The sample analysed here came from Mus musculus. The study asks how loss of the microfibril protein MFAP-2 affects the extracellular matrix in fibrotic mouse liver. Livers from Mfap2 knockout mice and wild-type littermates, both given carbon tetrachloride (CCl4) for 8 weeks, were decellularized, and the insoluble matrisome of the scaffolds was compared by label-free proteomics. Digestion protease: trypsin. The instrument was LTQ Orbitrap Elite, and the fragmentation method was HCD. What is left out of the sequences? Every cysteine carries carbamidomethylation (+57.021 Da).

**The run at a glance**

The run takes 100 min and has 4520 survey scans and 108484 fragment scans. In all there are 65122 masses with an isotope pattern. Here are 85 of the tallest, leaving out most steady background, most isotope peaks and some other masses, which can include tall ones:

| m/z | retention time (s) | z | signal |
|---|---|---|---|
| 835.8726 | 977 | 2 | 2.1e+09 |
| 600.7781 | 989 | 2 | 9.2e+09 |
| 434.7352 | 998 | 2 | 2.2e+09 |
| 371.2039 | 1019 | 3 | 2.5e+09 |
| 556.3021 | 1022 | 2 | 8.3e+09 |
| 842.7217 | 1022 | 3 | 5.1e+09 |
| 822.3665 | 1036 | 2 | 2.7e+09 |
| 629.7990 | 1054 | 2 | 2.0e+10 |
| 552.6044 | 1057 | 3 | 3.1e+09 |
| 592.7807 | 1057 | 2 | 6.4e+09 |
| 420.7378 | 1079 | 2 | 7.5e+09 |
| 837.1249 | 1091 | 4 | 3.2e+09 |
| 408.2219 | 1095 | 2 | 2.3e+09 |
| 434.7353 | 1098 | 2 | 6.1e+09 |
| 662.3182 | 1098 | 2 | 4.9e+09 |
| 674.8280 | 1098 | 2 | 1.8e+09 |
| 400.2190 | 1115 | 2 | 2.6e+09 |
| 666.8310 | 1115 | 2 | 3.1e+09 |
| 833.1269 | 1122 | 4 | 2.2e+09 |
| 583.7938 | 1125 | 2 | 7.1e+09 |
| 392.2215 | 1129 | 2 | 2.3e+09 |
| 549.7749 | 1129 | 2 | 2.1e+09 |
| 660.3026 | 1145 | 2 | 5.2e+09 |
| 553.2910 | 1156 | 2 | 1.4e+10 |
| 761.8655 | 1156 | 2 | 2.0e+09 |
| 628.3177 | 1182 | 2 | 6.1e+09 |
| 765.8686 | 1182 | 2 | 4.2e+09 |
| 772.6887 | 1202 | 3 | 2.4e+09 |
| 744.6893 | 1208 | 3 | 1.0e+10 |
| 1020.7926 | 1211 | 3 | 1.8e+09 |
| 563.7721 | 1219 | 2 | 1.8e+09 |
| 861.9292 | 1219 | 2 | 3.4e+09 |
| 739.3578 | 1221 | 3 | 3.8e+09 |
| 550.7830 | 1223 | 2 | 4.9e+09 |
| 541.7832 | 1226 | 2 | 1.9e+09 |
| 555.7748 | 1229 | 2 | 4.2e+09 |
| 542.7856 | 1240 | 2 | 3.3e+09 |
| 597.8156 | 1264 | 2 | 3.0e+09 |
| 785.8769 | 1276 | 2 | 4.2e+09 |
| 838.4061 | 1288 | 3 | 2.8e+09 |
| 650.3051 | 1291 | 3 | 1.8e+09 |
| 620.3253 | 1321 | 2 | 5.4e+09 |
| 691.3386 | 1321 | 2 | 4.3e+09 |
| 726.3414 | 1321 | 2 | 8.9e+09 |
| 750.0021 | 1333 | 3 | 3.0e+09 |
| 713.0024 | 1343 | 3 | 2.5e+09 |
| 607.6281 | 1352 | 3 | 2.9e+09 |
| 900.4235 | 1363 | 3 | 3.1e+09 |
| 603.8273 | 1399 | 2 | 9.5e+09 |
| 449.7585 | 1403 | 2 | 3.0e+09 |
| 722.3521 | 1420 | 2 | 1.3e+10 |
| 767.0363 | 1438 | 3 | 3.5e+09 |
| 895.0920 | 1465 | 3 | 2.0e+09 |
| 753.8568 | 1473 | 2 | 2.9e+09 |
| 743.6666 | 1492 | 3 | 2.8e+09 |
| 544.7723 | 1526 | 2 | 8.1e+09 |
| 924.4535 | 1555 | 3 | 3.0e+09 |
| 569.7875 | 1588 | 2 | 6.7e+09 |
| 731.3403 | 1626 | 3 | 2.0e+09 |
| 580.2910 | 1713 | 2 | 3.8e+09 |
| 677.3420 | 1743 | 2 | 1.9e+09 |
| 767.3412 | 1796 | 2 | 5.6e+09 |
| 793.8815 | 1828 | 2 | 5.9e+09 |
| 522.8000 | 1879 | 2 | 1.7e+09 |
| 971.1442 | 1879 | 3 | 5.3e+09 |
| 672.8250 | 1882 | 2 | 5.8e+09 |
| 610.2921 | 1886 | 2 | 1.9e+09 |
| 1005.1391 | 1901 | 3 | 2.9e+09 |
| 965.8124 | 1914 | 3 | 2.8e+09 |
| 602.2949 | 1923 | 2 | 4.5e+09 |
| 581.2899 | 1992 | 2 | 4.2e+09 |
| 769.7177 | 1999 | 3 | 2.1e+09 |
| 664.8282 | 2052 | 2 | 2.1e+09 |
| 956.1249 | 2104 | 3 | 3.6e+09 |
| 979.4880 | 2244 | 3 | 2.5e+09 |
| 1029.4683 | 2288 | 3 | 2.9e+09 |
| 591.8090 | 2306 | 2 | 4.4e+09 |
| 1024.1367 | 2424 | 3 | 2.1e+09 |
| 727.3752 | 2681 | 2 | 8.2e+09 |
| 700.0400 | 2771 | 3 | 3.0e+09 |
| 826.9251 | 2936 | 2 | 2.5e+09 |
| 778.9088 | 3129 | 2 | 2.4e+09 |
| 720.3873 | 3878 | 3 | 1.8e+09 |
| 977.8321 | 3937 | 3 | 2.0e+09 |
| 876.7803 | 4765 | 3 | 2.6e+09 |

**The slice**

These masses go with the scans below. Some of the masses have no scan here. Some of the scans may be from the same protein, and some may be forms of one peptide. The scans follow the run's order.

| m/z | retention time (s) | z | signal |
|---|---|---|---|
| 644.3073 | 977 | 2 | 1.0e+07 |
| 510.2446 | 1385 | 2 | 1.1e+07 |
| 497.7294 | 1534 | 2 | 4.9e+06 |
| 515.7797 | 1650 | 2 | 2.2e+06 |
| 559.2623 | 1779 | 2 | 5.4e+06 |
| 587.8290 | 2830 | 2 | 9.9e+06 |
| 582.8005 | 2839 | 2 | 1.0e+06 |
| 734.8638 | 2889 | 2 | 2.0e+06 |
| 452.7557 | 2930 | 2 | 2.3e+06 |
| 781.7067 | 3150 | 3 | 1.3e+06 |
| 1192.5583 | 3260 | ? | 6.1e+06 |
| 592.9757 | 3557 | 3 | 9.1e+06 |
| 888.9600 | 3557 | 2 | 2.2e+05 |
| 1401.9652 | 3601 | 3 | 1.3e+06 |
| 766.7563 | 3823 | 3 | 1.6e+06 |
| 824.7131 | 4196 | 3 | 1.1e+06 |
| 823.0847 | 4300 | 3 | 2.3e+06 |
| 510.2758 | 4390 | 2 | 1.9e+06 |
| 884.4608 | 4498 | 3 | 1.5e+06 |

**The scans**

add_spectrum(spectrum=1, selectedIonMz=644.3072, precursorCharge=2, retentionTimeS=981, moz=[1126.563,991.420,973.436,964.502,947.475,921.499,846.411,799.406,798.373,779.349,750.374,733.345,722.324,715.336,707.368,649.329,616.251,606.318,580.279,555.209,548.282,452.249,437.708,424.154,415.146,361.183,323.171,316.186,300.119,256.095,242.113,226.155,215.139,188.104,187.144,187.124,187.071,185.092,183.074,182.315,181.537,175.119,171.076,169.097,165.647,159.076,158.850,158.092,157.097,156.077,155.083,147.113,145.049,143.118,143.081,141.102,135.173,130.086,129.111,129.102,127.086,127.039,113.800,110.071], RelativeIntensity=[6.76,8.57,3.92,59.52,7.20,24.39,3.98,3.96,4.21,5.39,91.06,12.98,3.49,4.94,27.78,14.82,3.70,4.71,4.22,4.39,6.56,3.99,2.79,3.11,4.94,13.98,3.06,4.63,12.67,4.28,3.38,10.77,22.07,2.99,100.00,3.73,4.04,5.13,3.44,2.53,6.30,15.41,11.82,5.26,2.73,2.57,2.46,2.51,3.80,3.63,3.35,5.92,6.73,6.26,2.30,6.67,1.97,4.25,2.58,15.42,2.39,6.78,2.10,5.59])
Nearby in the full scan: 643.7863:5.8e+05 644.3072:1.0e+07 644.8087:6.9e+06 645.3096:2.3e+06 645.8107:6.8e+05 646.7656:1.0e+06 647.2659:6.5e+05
ID: no confident match

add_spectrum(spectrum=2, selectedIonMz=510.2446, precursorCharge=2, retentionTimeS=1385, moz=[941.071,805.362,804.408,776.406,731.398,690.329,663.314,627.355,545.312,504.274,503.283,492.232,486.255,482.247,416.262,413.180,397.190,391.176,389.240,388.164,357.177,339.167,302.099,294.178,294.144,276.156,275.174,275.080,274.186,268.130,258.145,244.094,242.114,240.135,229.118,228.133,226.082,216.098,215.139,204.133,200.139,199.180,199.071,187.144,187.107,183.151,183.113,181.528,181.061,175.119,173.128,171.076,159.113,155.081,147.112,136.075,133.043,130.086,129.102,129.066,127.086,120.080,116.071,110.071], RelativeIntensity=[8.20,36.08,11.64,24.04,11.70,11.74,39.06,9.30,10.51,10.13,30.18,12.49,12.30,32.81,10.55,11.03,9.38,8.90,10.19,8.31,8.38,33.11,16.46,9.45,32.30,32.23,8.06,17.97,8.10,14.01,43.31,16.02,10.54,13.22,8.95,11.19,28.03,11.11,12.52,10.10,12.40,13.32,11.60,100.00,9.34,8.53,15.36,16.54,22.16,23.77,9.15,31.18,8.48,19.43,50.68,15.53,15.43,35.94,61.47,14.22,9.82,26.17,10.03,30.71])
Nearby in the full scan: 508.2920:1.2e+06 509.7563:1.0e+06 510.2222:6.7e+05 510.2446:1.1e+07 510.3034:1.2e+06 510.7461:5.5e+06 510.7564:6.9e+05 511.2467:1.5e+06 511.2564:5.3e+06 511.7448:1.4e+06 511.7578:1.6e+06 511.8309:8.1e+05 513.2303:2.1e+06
ID: ENLCNLEK
P(correct): 0.99
Source protein: Pleckstrin homology-like domain family B member 2 (Phldb2, Q8K1N2)
Peak identities:
y1-H2O+	129.102
y1+	147.112
y2-H2O+	258.145
y5+	663.314
y1-NH3+	130.086
b3-H2O+	339.167
y2+	276.156
y4+	503.283
b2-H2O+	226.082
y6+	776.406
b2+	244.094
Imm-C(cam)	133.043
y4-NH3+	486.255
a2+	216.098
y3+	389.240
b3+	357.177
int. NLC	388.164

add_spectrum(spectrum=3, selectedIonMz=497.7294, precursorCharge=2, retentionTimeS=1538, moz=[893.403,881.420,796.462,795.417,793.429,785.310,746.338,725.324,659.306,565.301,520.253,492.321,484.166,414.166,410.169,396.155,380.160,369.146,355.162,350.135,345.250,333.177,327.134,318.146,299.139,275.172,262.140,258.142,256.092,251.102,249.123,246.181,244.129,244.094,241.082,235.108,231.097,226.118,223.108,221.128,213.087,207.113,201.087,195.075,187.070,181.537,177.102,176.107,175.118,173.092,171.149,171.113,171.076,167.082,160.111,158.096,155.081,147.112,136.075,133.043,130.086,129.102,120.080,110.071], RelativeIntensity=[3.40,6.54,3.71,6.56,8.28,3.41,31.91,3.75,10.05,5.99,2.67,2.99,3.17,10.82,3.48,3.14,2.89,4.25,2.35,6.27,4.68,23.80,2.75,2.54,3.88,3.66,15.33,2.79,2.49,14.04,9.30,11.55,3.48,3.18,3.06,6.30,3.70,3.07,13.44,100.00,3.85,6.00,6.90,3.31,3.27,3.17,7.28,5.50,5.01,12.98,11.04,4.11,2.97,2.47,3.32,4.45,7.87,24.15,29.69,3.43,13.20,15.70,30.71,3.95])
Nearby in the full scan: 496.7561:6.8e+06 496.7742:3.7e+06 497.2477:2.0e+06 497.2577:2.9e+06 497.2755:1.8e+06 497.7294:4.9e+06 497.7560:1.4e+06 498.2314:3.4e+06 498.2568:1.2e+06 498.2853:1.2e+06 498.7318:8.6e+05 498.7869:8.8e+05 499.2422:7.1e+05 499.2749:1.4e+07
ID: TFSYYADK
P(correct): 0.99
Source protein: Pleckstrin homology-like domain family B member 2 (Phldb2, Q8K1N2)
Peak identities:
a2+	221.128
y6+	746.338
Imm-F	120.080
Imm-Y	136.075
y1+	147.112
y3+	333.177
y1-H2O+	129.102
y2+	262.140
int. SY	251.102
int. SY-CO	223.108
y1-NH3+	130.086
int. SYY	414.166
y5+	659.306
b2+	249.123
int. FS	235.108
int. YAD	350.135
int. FS-CO	207.113
int. YY-CO	299.139
y2-H2O+	244.129
y7+	893.403
int. AD	187.070
int. SYY-H2O	396.155
int. YY	327.134
b3-H2O+	318.146

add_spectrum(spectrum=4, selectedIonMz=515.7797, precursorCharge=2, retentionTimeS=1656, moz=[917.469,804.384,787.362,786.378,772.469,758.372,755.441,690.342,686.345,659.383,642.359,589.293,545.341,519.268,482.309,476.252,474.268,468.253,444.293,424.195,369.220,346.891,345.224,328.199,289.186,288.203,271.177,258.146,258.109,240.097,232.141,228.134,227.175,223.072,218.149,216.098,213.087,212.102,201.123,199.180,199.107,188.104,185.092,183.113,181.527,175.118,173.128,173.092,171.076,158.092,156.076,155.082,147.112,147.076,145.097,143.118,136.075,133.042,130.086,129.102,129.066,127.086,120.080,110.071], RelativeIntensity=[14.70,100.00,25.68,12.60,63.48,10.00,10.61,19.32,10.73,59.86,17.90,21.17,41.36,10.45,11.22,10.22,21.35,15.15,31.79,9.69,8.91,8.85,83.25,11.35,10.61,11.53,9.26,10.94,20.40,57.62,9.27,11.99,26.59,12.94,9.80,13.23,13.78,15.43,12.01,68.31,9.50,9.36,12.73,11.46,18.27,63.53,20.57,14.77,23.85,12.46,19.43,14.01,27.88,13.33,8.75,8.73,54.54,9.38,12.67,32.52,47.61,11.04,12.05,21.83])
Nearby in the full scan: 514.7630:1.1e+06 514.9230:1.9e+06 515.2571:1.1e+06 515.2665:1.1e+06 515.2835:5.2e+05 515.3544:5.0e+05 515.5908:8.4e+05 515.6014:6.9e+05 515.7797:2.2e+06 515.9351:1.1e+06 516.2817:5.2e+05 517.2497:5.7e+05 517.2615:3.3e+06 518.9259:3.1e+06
ID: IINTDELGR
P(correct): 0.99
Source protein: T-complex protein 1 subunit alpha (Tcp1, P11983)
Peak identities:
y7+	804.384
y3+	345.224
a2+	199.180
y1+	175.118
b2+	227.175
y7-NH3+	787.362
y4+	474.268
y5+	589.293
y6+	690.342
y8+	917.469
y7-H2O+	786.378
y1-NH3+	158.092
y3-NH3+	328.199
y2+	232.141

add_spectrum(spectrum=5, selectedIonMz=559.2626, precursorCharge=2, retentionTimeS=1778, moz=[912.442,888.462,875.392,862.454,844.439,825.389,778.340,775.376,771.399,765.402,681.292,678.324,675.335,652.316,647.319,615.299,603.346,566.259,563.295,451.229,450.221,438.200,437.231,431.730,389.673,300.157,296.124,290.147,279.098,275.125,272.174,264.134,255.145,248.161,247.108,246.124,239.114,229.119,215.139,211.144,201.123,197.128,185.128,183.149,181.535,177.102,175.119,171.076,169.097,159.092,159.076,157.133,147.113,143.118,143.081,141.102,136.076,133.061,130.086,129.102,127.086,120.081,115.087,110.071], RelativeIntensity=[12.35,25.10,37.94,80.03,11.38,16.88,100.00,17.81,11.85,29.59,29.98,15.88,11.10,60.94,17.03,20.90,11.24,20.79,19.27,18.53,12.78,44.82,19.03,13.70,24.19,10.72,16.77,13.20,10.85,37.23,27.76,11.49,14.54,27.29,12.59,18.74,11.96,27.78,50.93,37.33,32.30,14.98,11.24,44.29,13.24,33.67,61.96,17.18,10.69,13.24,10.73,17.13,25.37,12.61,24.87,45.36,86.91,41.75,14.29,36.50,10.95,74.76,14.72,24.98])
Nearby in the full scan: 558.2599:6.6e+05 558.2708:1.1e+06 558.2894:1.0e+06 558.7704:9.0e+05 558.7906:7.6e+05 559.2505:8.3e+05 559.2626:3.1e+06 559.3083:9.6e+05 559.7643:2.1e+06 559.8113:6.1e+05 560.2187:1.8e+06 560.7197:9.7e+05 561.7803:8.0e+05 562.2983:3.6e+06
ID: EIPPDDFER
P(correct): 0.99
Source protein: Phospholipid-transporting ATPase 11C (Atp11c, Q9QZW0)
Peak identities:
y6+	778.340
Imm-F	120.081
y1+	175.119
a2+	215.139
y7++	438.200
y7+	875.392
y5+	681.292
y6++	389.673
y4+	566.259
y3+	451.229

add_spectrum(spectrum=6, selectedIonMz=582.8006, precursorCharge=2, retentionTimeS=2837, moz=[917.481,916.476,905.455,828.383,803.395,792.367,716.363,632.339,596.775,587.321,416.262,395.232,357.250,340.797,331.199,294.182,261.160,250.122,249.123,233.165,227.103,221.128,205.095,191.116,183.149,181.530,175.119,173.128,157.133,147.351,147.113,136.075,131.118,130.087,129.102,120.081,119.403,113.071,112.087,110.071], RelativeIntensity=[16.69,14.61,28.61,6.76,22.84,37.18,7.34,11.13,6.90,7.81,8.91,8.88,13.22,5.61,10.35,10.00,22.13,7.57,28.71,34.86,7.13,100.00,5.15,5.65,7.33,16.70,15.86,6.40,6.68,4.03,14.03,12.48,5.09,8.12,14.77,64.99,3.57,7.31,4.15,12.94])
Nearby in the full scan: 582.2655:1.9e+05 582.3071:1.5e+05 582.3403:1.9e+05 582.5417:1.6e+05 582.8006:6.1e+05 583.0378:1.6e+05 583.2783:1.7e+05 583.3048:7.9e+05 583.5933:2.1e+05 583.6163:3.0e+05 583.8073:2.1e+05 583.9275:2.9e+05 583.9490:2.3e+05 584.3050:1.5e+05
ID: TFISYSATFK
P(correct): 0.99
Source protein: Ferroptosis suppressor protein 1 (Aifm2, Q8BUE4)
Peak identities:
a2+	221.128
Imm-F	120.081
b2+	249.123
y7+	803.395
y8+ 13C	917.481
y1-H2O+	129.102
y8+	916.476
y1+	147.113
Imm-Y	136.075
y2+	294.182
y3+	395.232
y1-NH3+	130.087
y6+	716.363
Likely interfering peptide: FLICTDVAAR/2 at m/z 583.31, with y1+ 175.119, b2+ 261.160, y4+ 416.262, y6+ 632.339, y7+ 792.367, y8+ 905.455

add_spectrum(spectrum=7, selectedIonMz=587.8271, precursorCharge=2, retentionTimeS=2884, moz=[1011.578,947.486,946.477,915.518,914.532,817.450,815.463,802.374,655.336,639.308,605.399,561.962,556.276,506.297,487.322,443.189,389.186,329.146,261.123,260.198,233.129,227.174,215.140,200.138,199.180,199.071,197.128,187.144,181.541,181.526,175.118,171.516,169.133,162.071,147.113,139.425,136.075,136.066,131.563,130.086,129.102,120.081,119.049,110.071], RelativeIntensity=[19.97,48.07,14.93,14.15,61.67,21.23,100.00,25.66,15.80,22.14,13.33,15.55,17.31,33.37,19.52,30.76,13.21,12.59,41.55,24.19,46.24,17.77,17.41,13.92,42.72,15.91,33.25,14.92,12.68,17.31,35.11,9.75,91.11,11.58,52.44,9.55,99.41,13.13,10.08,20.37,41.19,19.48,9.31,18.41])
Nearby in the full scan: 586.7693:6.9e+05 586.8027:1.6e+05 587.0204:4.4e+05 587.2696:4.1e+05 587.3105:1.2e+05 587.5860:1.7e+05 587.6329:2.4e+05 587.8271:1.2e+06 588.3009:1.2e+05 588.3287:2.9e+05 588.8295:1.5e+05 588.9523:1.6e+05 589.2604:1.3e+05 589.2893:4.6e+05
ID: YPVNS(+27.99)VNILK
P(correct): 0.85
Source protein: T-complex protein 1 subunit alpha (Tcp1, P11983)
Peak identities:
y7+	815.463
Imm-Y	136.075
int. PV-CO	169.133
y8+	914.532
y1+	147.113
a2+	233.129
int. IL-CO	199.180
b2+	261.123
y1-H2O+	129.102
y9++	506.297
int. PV	197.128
int. NS(+27.99)VN	443.189
b7+	802.374
y2+	260.198
int. PVNS(+27.99)VN	639.308
y1-NH3+	130.086
y9+	1011.578
y4+	487.322
int. IL	227.174
int. VNS(+27.99)	329.146

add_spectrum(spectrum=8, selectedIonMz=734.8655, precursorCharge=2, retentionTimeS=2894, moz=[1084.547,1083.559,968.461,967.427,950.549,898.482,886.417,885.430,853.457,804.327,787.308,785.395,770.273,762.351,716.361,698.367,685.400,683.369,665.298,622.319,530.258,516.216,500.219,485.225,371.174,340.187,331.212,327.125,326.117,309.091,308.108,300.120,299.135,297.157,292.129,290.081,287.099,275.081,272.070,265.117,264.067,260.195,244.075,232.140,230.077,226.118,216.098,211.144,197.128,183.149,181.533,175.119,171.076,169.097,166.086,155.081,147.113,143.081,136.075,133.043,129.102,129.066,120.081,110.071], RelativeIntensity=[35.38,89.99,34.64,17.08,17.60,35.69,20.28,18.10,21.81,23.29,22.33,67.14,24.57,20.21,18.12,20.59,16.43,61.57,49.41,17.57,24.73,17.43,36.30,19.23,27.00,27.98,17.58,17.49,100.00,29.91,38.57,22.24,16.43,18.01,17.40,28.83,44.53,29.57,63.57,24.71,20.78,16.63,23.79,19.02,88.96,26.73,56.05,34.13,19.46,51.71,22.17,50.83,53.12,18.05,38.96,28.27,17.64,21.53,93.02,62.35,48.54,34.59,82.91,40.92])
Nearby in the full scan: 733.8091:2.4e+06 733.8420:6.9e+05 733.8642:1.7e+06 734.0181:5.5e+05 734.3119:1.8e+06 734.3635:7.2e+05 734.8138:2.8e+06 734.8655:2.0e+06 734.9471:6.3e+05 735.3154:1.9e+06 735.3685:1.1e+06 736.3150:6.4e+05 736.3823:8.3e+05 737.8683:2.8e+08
ID: NDGVGQISGFYVGR
P(correct): 0.99
Source protein: Ferroptosis suppressor protein 1 (Aifm2, Q8BUE4)
Peak identities:
Imm-Y	136.075
y10+	1083.559
b2+	230.077
Imm-F	120.081
y7+	785.395
y1+	175.119
b3+	287.099
y8+	898.482
y6+	698.367
y2+	232.140
y3+	331.212
int. SGF	292.129

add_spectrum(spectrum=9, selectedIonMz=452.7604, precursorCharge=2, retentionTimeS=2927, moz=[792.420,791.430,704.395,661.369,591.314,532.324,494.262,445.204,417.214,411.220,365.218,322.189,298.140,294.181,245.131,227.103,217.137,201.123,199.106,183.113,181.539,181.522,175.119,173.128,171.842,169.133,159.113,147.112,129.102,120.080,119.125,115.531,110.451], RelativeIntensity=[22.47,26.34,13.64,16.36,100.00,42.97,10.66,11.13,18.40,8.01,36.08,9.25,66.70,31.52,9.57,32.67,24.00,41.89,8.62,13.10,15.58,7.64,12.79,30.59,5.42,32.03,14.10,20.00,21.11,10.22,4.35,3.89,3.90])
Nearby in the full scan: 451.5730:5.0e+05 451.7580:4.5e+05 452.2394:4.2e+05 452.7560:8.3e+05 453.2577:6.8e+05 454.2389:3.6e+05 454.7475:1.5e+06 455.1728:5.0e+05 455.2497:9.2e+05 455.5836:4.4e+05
ID: ISLPEAFK
P(correct): 0.99
Source protein: Pre-rRNA-processing protein TSR1 homolog (Tsr1, Q5SWD9)
Peak identities:
y5+	591.314
int. PEA	298.140
b2+	201.123
y3+	365.218
int. PE	227.103
y2+	294.181
a2+	173.128
y7+	791.430
y1-H2O+	129.102
y1+	147.112
y6+	704.395
b2-H2O+	183.113
y4+	494.262
Imm-F	120.080
int. PE-CO	199.106
int. LPEA	411.220

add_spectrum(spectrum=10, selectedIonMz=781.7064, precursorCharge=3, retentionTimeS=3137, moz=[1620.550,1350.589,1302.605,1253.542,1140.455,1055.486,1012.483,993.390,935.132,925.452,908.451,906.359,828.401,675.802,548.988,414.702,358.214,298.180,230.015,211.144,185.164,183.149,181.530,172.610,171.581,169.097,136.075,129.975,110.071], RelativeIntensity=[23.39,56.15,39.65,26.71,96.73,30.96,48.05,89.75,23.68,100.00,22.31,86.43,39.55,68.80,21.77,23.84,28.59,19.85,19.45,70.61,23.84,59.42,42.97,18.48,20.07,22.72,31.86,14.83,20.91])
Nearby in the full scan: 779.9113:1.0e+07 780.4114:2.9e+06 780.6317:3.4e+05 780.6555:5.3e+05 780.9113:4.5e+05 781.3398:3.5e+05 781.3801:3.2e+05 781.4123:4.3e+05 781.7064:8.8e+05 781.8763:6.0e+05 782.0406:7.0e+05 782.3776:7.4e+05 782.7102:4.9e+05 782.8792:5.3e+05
ID: HIDSSPYSPAYLSPPPESGWR
P(correct): 0.60
Source protein: CREB-regulated transcription coactivator 2 (Crtc2, Q3U182), if the peptide is right
Peak identities:
y8+	925.452
y9+	1012.483
y7+	828.401
Imm-Y	136.075
b10+	1055.486
y7++	414.702
Imm-H	110.071

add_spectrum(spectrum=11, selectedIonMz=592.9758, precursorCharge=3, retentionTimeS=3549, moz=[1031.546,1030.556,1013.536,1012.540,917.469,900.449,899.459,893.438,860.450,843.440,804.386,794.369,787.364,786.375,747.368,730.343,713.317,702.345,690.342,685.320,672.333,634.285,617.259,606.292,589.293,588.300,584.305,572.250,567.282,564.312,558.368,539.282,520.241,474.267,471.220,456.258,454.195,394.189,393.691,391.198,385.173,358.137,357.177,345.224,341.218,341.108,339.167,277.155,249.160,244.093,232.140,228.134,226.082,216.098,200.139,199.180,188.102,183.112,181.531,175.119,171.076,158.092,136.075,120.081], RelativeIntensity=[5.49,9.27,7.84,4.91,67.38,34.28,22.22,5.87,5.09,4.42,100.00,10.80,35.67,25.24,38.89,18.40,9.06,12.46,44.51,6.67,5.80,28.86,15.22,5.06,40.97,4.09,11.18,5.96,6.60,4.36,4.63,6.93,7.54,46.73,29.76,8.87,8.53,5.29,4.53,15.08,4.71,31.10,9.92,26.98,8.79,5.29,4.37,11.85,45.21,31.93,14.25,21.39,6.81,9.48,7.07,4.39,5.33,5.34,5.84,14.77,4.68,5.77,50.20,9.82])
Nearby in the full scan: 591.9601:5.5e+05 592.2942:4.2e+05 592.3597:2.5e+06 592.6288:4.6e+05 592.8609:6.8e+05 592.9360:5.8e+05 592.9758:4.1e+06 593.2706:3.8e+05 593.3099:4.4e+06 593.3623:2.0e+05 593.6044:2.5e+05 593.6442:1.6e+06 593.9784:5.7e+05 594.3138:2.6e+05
Against scan 4, this peptide measures about 746.36 Da heavier. Shared peaks include that scan's y1+, y2+, y3+, y4+, y5+, y6+, y7+ and y8+.
ID: YINENLIINTDELGR
P(correct): 0.99
Source protein: T-complex protein 1 subunit alpha (Tcp1, P11983)
Peak identities:
y7+	804.386
y8+	917.469
Imm-Y	136.075
y4+	474.267
a2+	249.160
y6+	690.342
y5+	589.293
b6+	747.368
y7-NH3+	787.364
y8-NH3+	900.449
int. NE	244.093
int. NEN	358.137
int. INEN	471.220
b5+	634.285
y3+	345.224
y7-H2O+	786.375
y8-H2O+	899.459
int. IN	228.134
b6-NH3+	730.343
b5-NH3+	617.259
b3+	391.198
y1+	175.119
y2+	232.140
b2+	277.155
int. INE	357.177
int. NT	216.098
y9+	1030.556
y4-H2O+	456.258
int. NLI	341.218
y9-NH3+	1013.536
b4+	520.241
int. IN-CO	200.139
int. NE-H2O	226.082
y6-H2O+	672.333
y1-NH3+	158.092
int. NT-CO	188.102
b7+	860.450
a5+	606.292
y9-H2O+	1012.540
y7-H2O++	393.691
int. INE-H2O	339.167

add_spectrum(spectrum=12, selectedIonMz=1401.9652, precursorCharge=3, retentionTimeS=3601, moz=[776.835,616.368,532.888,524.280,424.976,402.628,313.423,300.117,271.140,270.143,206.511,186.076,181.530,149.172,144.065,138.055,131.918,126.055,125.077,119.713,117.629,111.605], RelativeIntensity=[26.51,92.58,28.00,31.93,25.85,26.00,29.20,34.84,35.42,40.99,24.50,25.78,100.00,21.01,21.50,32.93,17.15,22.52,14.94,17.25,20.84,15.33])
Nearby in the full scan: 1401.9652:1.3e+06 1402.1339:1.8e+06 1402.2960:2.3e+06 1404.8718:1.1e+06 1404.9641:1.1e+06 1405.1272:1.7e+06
ID: not identified

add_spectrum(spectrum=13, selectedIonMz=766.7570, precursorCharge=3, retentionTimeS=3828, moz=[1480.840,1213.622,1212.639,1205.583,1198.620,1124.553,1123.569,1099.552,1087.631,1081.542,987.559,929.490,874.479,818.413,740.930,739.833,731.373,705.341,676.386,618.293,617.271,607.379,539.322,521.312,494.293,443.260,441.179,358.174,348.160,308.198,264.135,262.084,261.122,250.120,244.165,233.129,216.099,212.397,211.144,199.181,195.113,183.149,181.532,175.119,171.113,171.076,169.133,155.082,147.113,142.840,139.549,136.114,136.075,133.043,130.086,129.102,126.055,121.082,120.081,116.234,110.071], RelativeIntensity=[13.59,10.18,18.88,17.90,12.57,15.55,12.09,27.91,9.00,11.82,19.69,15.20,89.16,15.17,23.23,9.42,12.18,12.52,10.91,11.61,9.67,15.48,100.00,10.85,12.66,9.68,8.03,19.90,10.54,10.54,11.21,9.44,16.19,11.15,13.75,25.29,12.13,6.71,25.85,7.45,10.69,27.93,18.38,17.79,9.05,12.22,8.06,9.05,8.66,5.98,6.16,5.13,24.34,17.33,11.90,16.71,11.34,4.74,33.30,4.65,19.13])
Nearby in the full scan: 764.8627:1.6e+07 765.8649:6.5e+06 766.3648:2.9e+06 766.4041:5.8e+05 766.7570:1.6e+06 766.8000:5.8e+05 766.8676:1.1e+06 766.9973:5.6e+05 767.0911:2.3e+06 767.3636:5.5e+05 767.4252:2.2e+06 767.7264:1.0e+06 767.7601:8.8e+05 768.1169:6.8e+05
ID: LPPYPYSPPSLVIPTHPPTPK
P(correct): 0.98
Source protein: CREB-regulated transcription coactivator 2 (Crtc2, Q3U182)
Peak identities:
y5+	539.322
y8+	874.479
a2+	183.149
b10+	1099.552
b2+	211.144
int. PY-CO	233.129
Imm-Y	136.075
y14++	740.930
int. PPY	358.174
y9+	987.559
Imm-H	110.071
b11+	1212.639
y1-H2O+	129.102
int. PY	261.122
int. PPSLVI	607.379
b7+	818.413
y2+	244.165
y14+	1480.840
y9++	494.293
b6+	731.373
y1-NH3+	130.086
b10-H2O+	1081.542
int. PPYPY	618.293
y6+	676.386
y5-H2O+	521.312
int. PP	195.113
b3+	308.198
y1+	147.113

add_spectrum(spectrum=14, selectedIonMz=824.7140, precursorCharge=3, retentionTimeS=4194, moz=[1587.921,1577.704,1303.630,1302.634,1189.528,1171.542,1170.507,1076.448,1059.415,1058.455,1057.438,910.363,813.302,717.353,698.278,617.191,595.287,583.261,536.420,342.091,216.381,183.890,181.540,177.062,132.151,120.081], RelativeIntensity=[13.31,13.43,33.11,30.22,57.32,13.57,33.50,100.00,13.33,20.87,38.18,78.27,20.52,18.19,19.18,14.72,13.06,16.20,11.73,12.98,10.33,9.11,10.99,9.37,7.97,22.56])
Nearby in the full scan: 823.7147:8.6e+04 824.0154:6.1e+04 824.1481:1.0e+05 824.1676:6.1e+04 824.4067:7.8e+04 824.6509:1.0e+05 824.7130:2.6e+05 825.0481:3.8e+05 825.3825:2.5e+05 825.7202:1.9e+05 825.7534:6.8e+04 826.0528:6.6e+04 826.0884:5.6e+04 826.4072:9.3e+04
ID: DRTSGTVEDDLIIFPDDCEFK
P(correct): 0.90
Source protein: Proteasomal ubiquitin receptor ADRM1 (Adrm1, Q9JKV1)
Peak identities:
b10+	1076.448
y7+	910.363
b11+	1189.528
y8+	1057.438
y9+	1170.507
b12+ 13C	1303.630
b12+	1302.634
Imm-F	120.081
b10-H2O+	1058.455
y6+	813.302
y5+	698.278
b7+	717.353
y4+	583.261
int. PDDCE	617.191
b11-H2O+	1171.542
b10-NH3+	1059.415

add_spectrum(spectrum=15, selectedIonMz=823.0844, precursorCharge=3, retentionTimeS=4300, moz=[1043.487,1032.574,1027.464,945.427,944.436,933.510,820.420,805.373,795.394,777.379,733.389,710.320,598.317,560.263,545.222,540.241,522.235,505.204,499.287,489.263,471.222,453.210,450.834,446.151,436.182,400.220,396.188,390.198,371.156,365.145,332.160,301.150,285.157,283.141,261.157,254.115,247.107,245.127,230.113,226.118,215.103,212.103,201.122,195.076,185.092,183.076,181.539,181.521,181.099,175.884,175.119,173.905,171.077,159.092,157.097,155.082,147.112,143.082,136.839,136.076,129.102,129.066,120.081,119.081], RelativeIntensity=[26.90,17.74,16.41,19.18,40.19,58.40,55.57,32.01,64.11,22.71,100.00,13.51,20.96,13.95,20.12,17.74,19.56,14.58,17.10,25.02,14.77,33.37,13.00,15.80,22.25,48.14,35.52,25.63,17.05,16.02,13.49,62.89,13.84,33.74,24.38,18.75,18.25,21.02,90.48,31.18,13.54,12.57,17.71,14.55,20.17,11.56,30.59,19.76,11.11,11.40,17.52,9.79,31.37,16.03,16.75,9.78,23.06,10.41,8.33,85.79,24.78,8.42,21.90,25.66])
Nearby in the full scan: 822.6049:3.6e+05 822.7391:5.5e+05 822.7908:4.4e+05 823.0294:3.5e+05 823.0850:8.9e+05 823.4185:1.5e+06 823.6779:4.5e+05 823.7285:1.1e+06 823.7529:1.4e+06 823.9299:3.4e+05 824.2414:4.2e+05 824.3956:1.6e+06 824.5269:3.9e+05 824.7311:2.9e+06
ID: TQAVVDQSDVYTQVLSPFVENK
P(correct): 0.99
Source protein: Regulator of MON1-CCZ1 complex (Rmc1, Q8VC42)
Peak identities:
y6+	733.389
b2+	230.113
Imm-Y	136.076
b3+	301.150
y8+	933.510
y7+	820.420
b4+	400.220
b9+	944.436
b3-H2O+	283.141
b10+	1043.487
y3+	390.198
y4+	489.263
y1-H2O+	129.102
y2+	261.157
y1+	147.112
Imm-F	120.081
int. PF	245.127
int. SP	185.092
y9+	1032.574
int. LS	201.122
b5+	499.287
int. SP-CO	157.097
int. DQSD	446.151
int. VD	215.103
int. SPF	332.160
b2-H2O+	212.103

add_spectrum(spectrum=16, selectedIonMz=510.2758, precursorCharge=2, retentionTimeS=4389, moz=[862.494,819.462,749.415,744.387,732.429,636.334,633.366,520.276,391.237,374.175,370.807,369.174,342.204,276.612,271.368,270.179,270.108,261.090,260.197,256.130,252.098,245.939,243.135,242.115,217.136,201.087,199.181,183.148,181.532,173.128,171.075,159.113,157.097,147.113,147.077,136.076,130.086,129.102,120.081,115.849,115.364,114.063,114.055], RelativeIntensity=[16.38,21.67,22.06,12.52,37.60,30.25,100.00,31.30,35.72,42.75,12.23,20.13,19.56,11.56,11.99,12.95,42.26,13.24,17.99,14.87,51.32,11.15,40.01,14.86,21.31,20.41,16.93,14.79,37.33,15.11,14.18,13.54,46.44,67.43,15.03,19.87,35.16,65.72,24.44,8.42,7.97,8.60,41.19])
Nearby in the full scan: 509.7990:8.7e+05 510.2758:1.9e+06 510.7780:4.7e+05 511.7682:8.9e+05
ID: (+42.01)-ASSVLEMIK
P(correct): 0.99
Source protein: Tripartite motif-containing protein 30A (Trim30a, P15533)
Peak identities:
y5+	633.366
y1+	147.113
y1-H2O+	129.102
int. LEM	374.175
b3-H2O+	270.108
b1+	114.055
int. LE	243.135
y6+	732.429
y3+	391.237
y1-NH3+	130.086
y4+	520.276
y7+	819.462
b2+	201.087
b4-H2O+	369.174
int. VLE	342.204
y2+	260.197
int. EM	261.090

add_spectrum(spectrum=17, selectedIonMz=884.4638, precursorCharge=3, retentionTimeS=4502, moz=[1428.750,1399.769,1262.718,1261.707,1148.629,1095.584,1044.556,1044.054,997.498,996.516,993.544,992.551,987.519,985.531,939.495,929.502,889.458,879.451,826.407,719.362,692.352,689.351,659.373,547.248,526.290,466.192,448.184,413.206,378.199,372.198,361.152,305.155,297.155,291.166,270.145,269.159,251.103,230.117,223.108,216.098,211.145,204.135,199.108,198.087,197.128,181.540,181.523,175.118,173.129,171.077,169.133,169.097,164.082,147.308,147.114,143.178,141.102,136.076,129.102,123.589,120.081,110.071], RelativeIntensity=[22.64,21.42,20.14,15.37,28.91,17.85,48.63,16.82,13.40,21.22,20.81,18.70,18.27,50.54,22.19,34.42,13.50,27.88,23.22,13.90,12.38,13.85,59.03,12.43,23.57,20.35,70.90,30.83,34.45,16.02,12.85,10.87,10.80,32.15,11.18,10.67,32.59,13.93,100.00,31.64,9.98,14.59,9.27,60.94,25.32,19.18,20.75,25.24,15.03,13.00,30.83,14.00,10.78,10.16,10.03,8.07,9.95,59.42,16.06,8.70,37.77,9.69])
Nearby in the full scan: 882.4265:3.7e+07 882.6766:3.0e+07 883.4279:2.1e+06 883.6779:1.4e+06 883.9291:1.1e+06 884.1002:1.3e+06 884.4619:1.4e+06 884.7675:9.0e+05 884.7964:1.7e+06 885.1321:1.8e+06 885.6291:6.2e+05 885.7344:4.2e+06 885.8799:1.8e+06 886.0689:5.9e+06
ID: SYNTVPVSEIYHLGVLGYPALSSGK
P(correct): 0.99
Source protein: Tripartite motif-containing protein 30A (Trim30a, P15533)
Peak identities:
a2+	223.108
b4-H2O+	448.184
Imm-Y	136.076
y7+	659.373
y4+	378.199
b2+	251.103
y3+	291.166
int. PVSE	413.206
y12+	1148.629
y9+	879.451
int. PVSEI	526.290
b4+	466.192
y13+ 13C	1262.718
y10+	992.551
y20++	1044.054
y1-H2O+	129.102
y13+	1261.707
y2+	204.135
int. PVSEIY	689.351
b5-H2O+	547.248
y1+	147.114
Imm-H	110.071

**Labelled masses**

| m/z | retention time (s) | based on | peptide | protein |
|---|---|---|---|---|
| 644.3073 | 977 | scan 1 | unlabelled | - |
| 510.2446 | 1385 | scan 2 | ENLCNLEK | Phldb2 |
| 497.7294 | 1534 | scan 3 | TFSYYADK | Phldb2 |
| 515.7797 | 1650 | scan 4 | IINTDELGR | Tcp1 |
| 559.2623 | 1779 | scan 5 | EIPPDDFER | Atp11c |
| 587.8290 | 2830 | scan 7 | YPVNS(+27.99)VNILK | Tcp1 |
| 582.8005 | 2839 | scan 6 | TFISYSATFK | Aifm2 |
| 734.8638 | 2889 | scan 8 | NDGVGQISGFYVGR | Aifm2 |
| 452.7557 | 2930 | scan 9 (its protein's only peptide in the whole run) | ISLPEAFK | Tsr1 (rests on one peptide) |
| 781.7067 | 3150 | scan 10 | HIDSSPYSPAYLSPPPESGWR (uncertain) | Crtc2, if the peptide is right |
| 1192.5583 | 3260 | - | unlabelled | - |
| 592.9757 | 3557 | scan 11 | YINENLIINTDELGR | Tcp1 |
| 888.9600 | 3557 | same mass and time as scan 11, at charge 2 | YINENLIINTDELGR | Tcp1 |
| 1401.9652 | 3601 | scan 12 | unlabelled | - |
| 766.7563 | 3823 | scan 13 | LPPYPYSPPSLVIPTHPPTPK | Crtc2 |
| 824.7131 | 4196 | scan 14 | DRTSGTVEDDLIIFPDDCEFK | Adrm1 |
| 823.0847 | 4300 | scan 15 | TQAVVDQSDVYTQVLSPFVENK | Rmc1 |
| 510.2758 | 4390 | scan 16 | (+42.01)-ASSVLEMIK | Trim30a |
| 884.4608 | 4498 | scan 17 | SYNTVPVSEIYHLGVLGYPALSSGK | Trim30a |

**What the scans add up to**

- Scans 2 and 3: 2 peptides of Pleckstrin homology-like domain family B member 2 (Phldb2, Q8K1N2). These scans cover residues 798-805 and 1169-1176 of its 1249 residues.
- Scans 4, 7 and 11: 3 peptides of T-complex protein 1 subunit alpha (Tcp1, P11983). These scans cover residues 131-145 and 190-199 of its 556 residues.
- Scans 6 and 8: 2 peptides of Ferroptosis suppressor protein 1 (Aifm2, Q8BUE4). These scans cover residues 65-74 and 335-348 of its 373 residues.
- Scans 16 and 17: 2 peptides of Tripartite motif-containing protein 30A (Trim30a, P15533). These scans cover residues 2-10 and 325-349 of its 496 residues.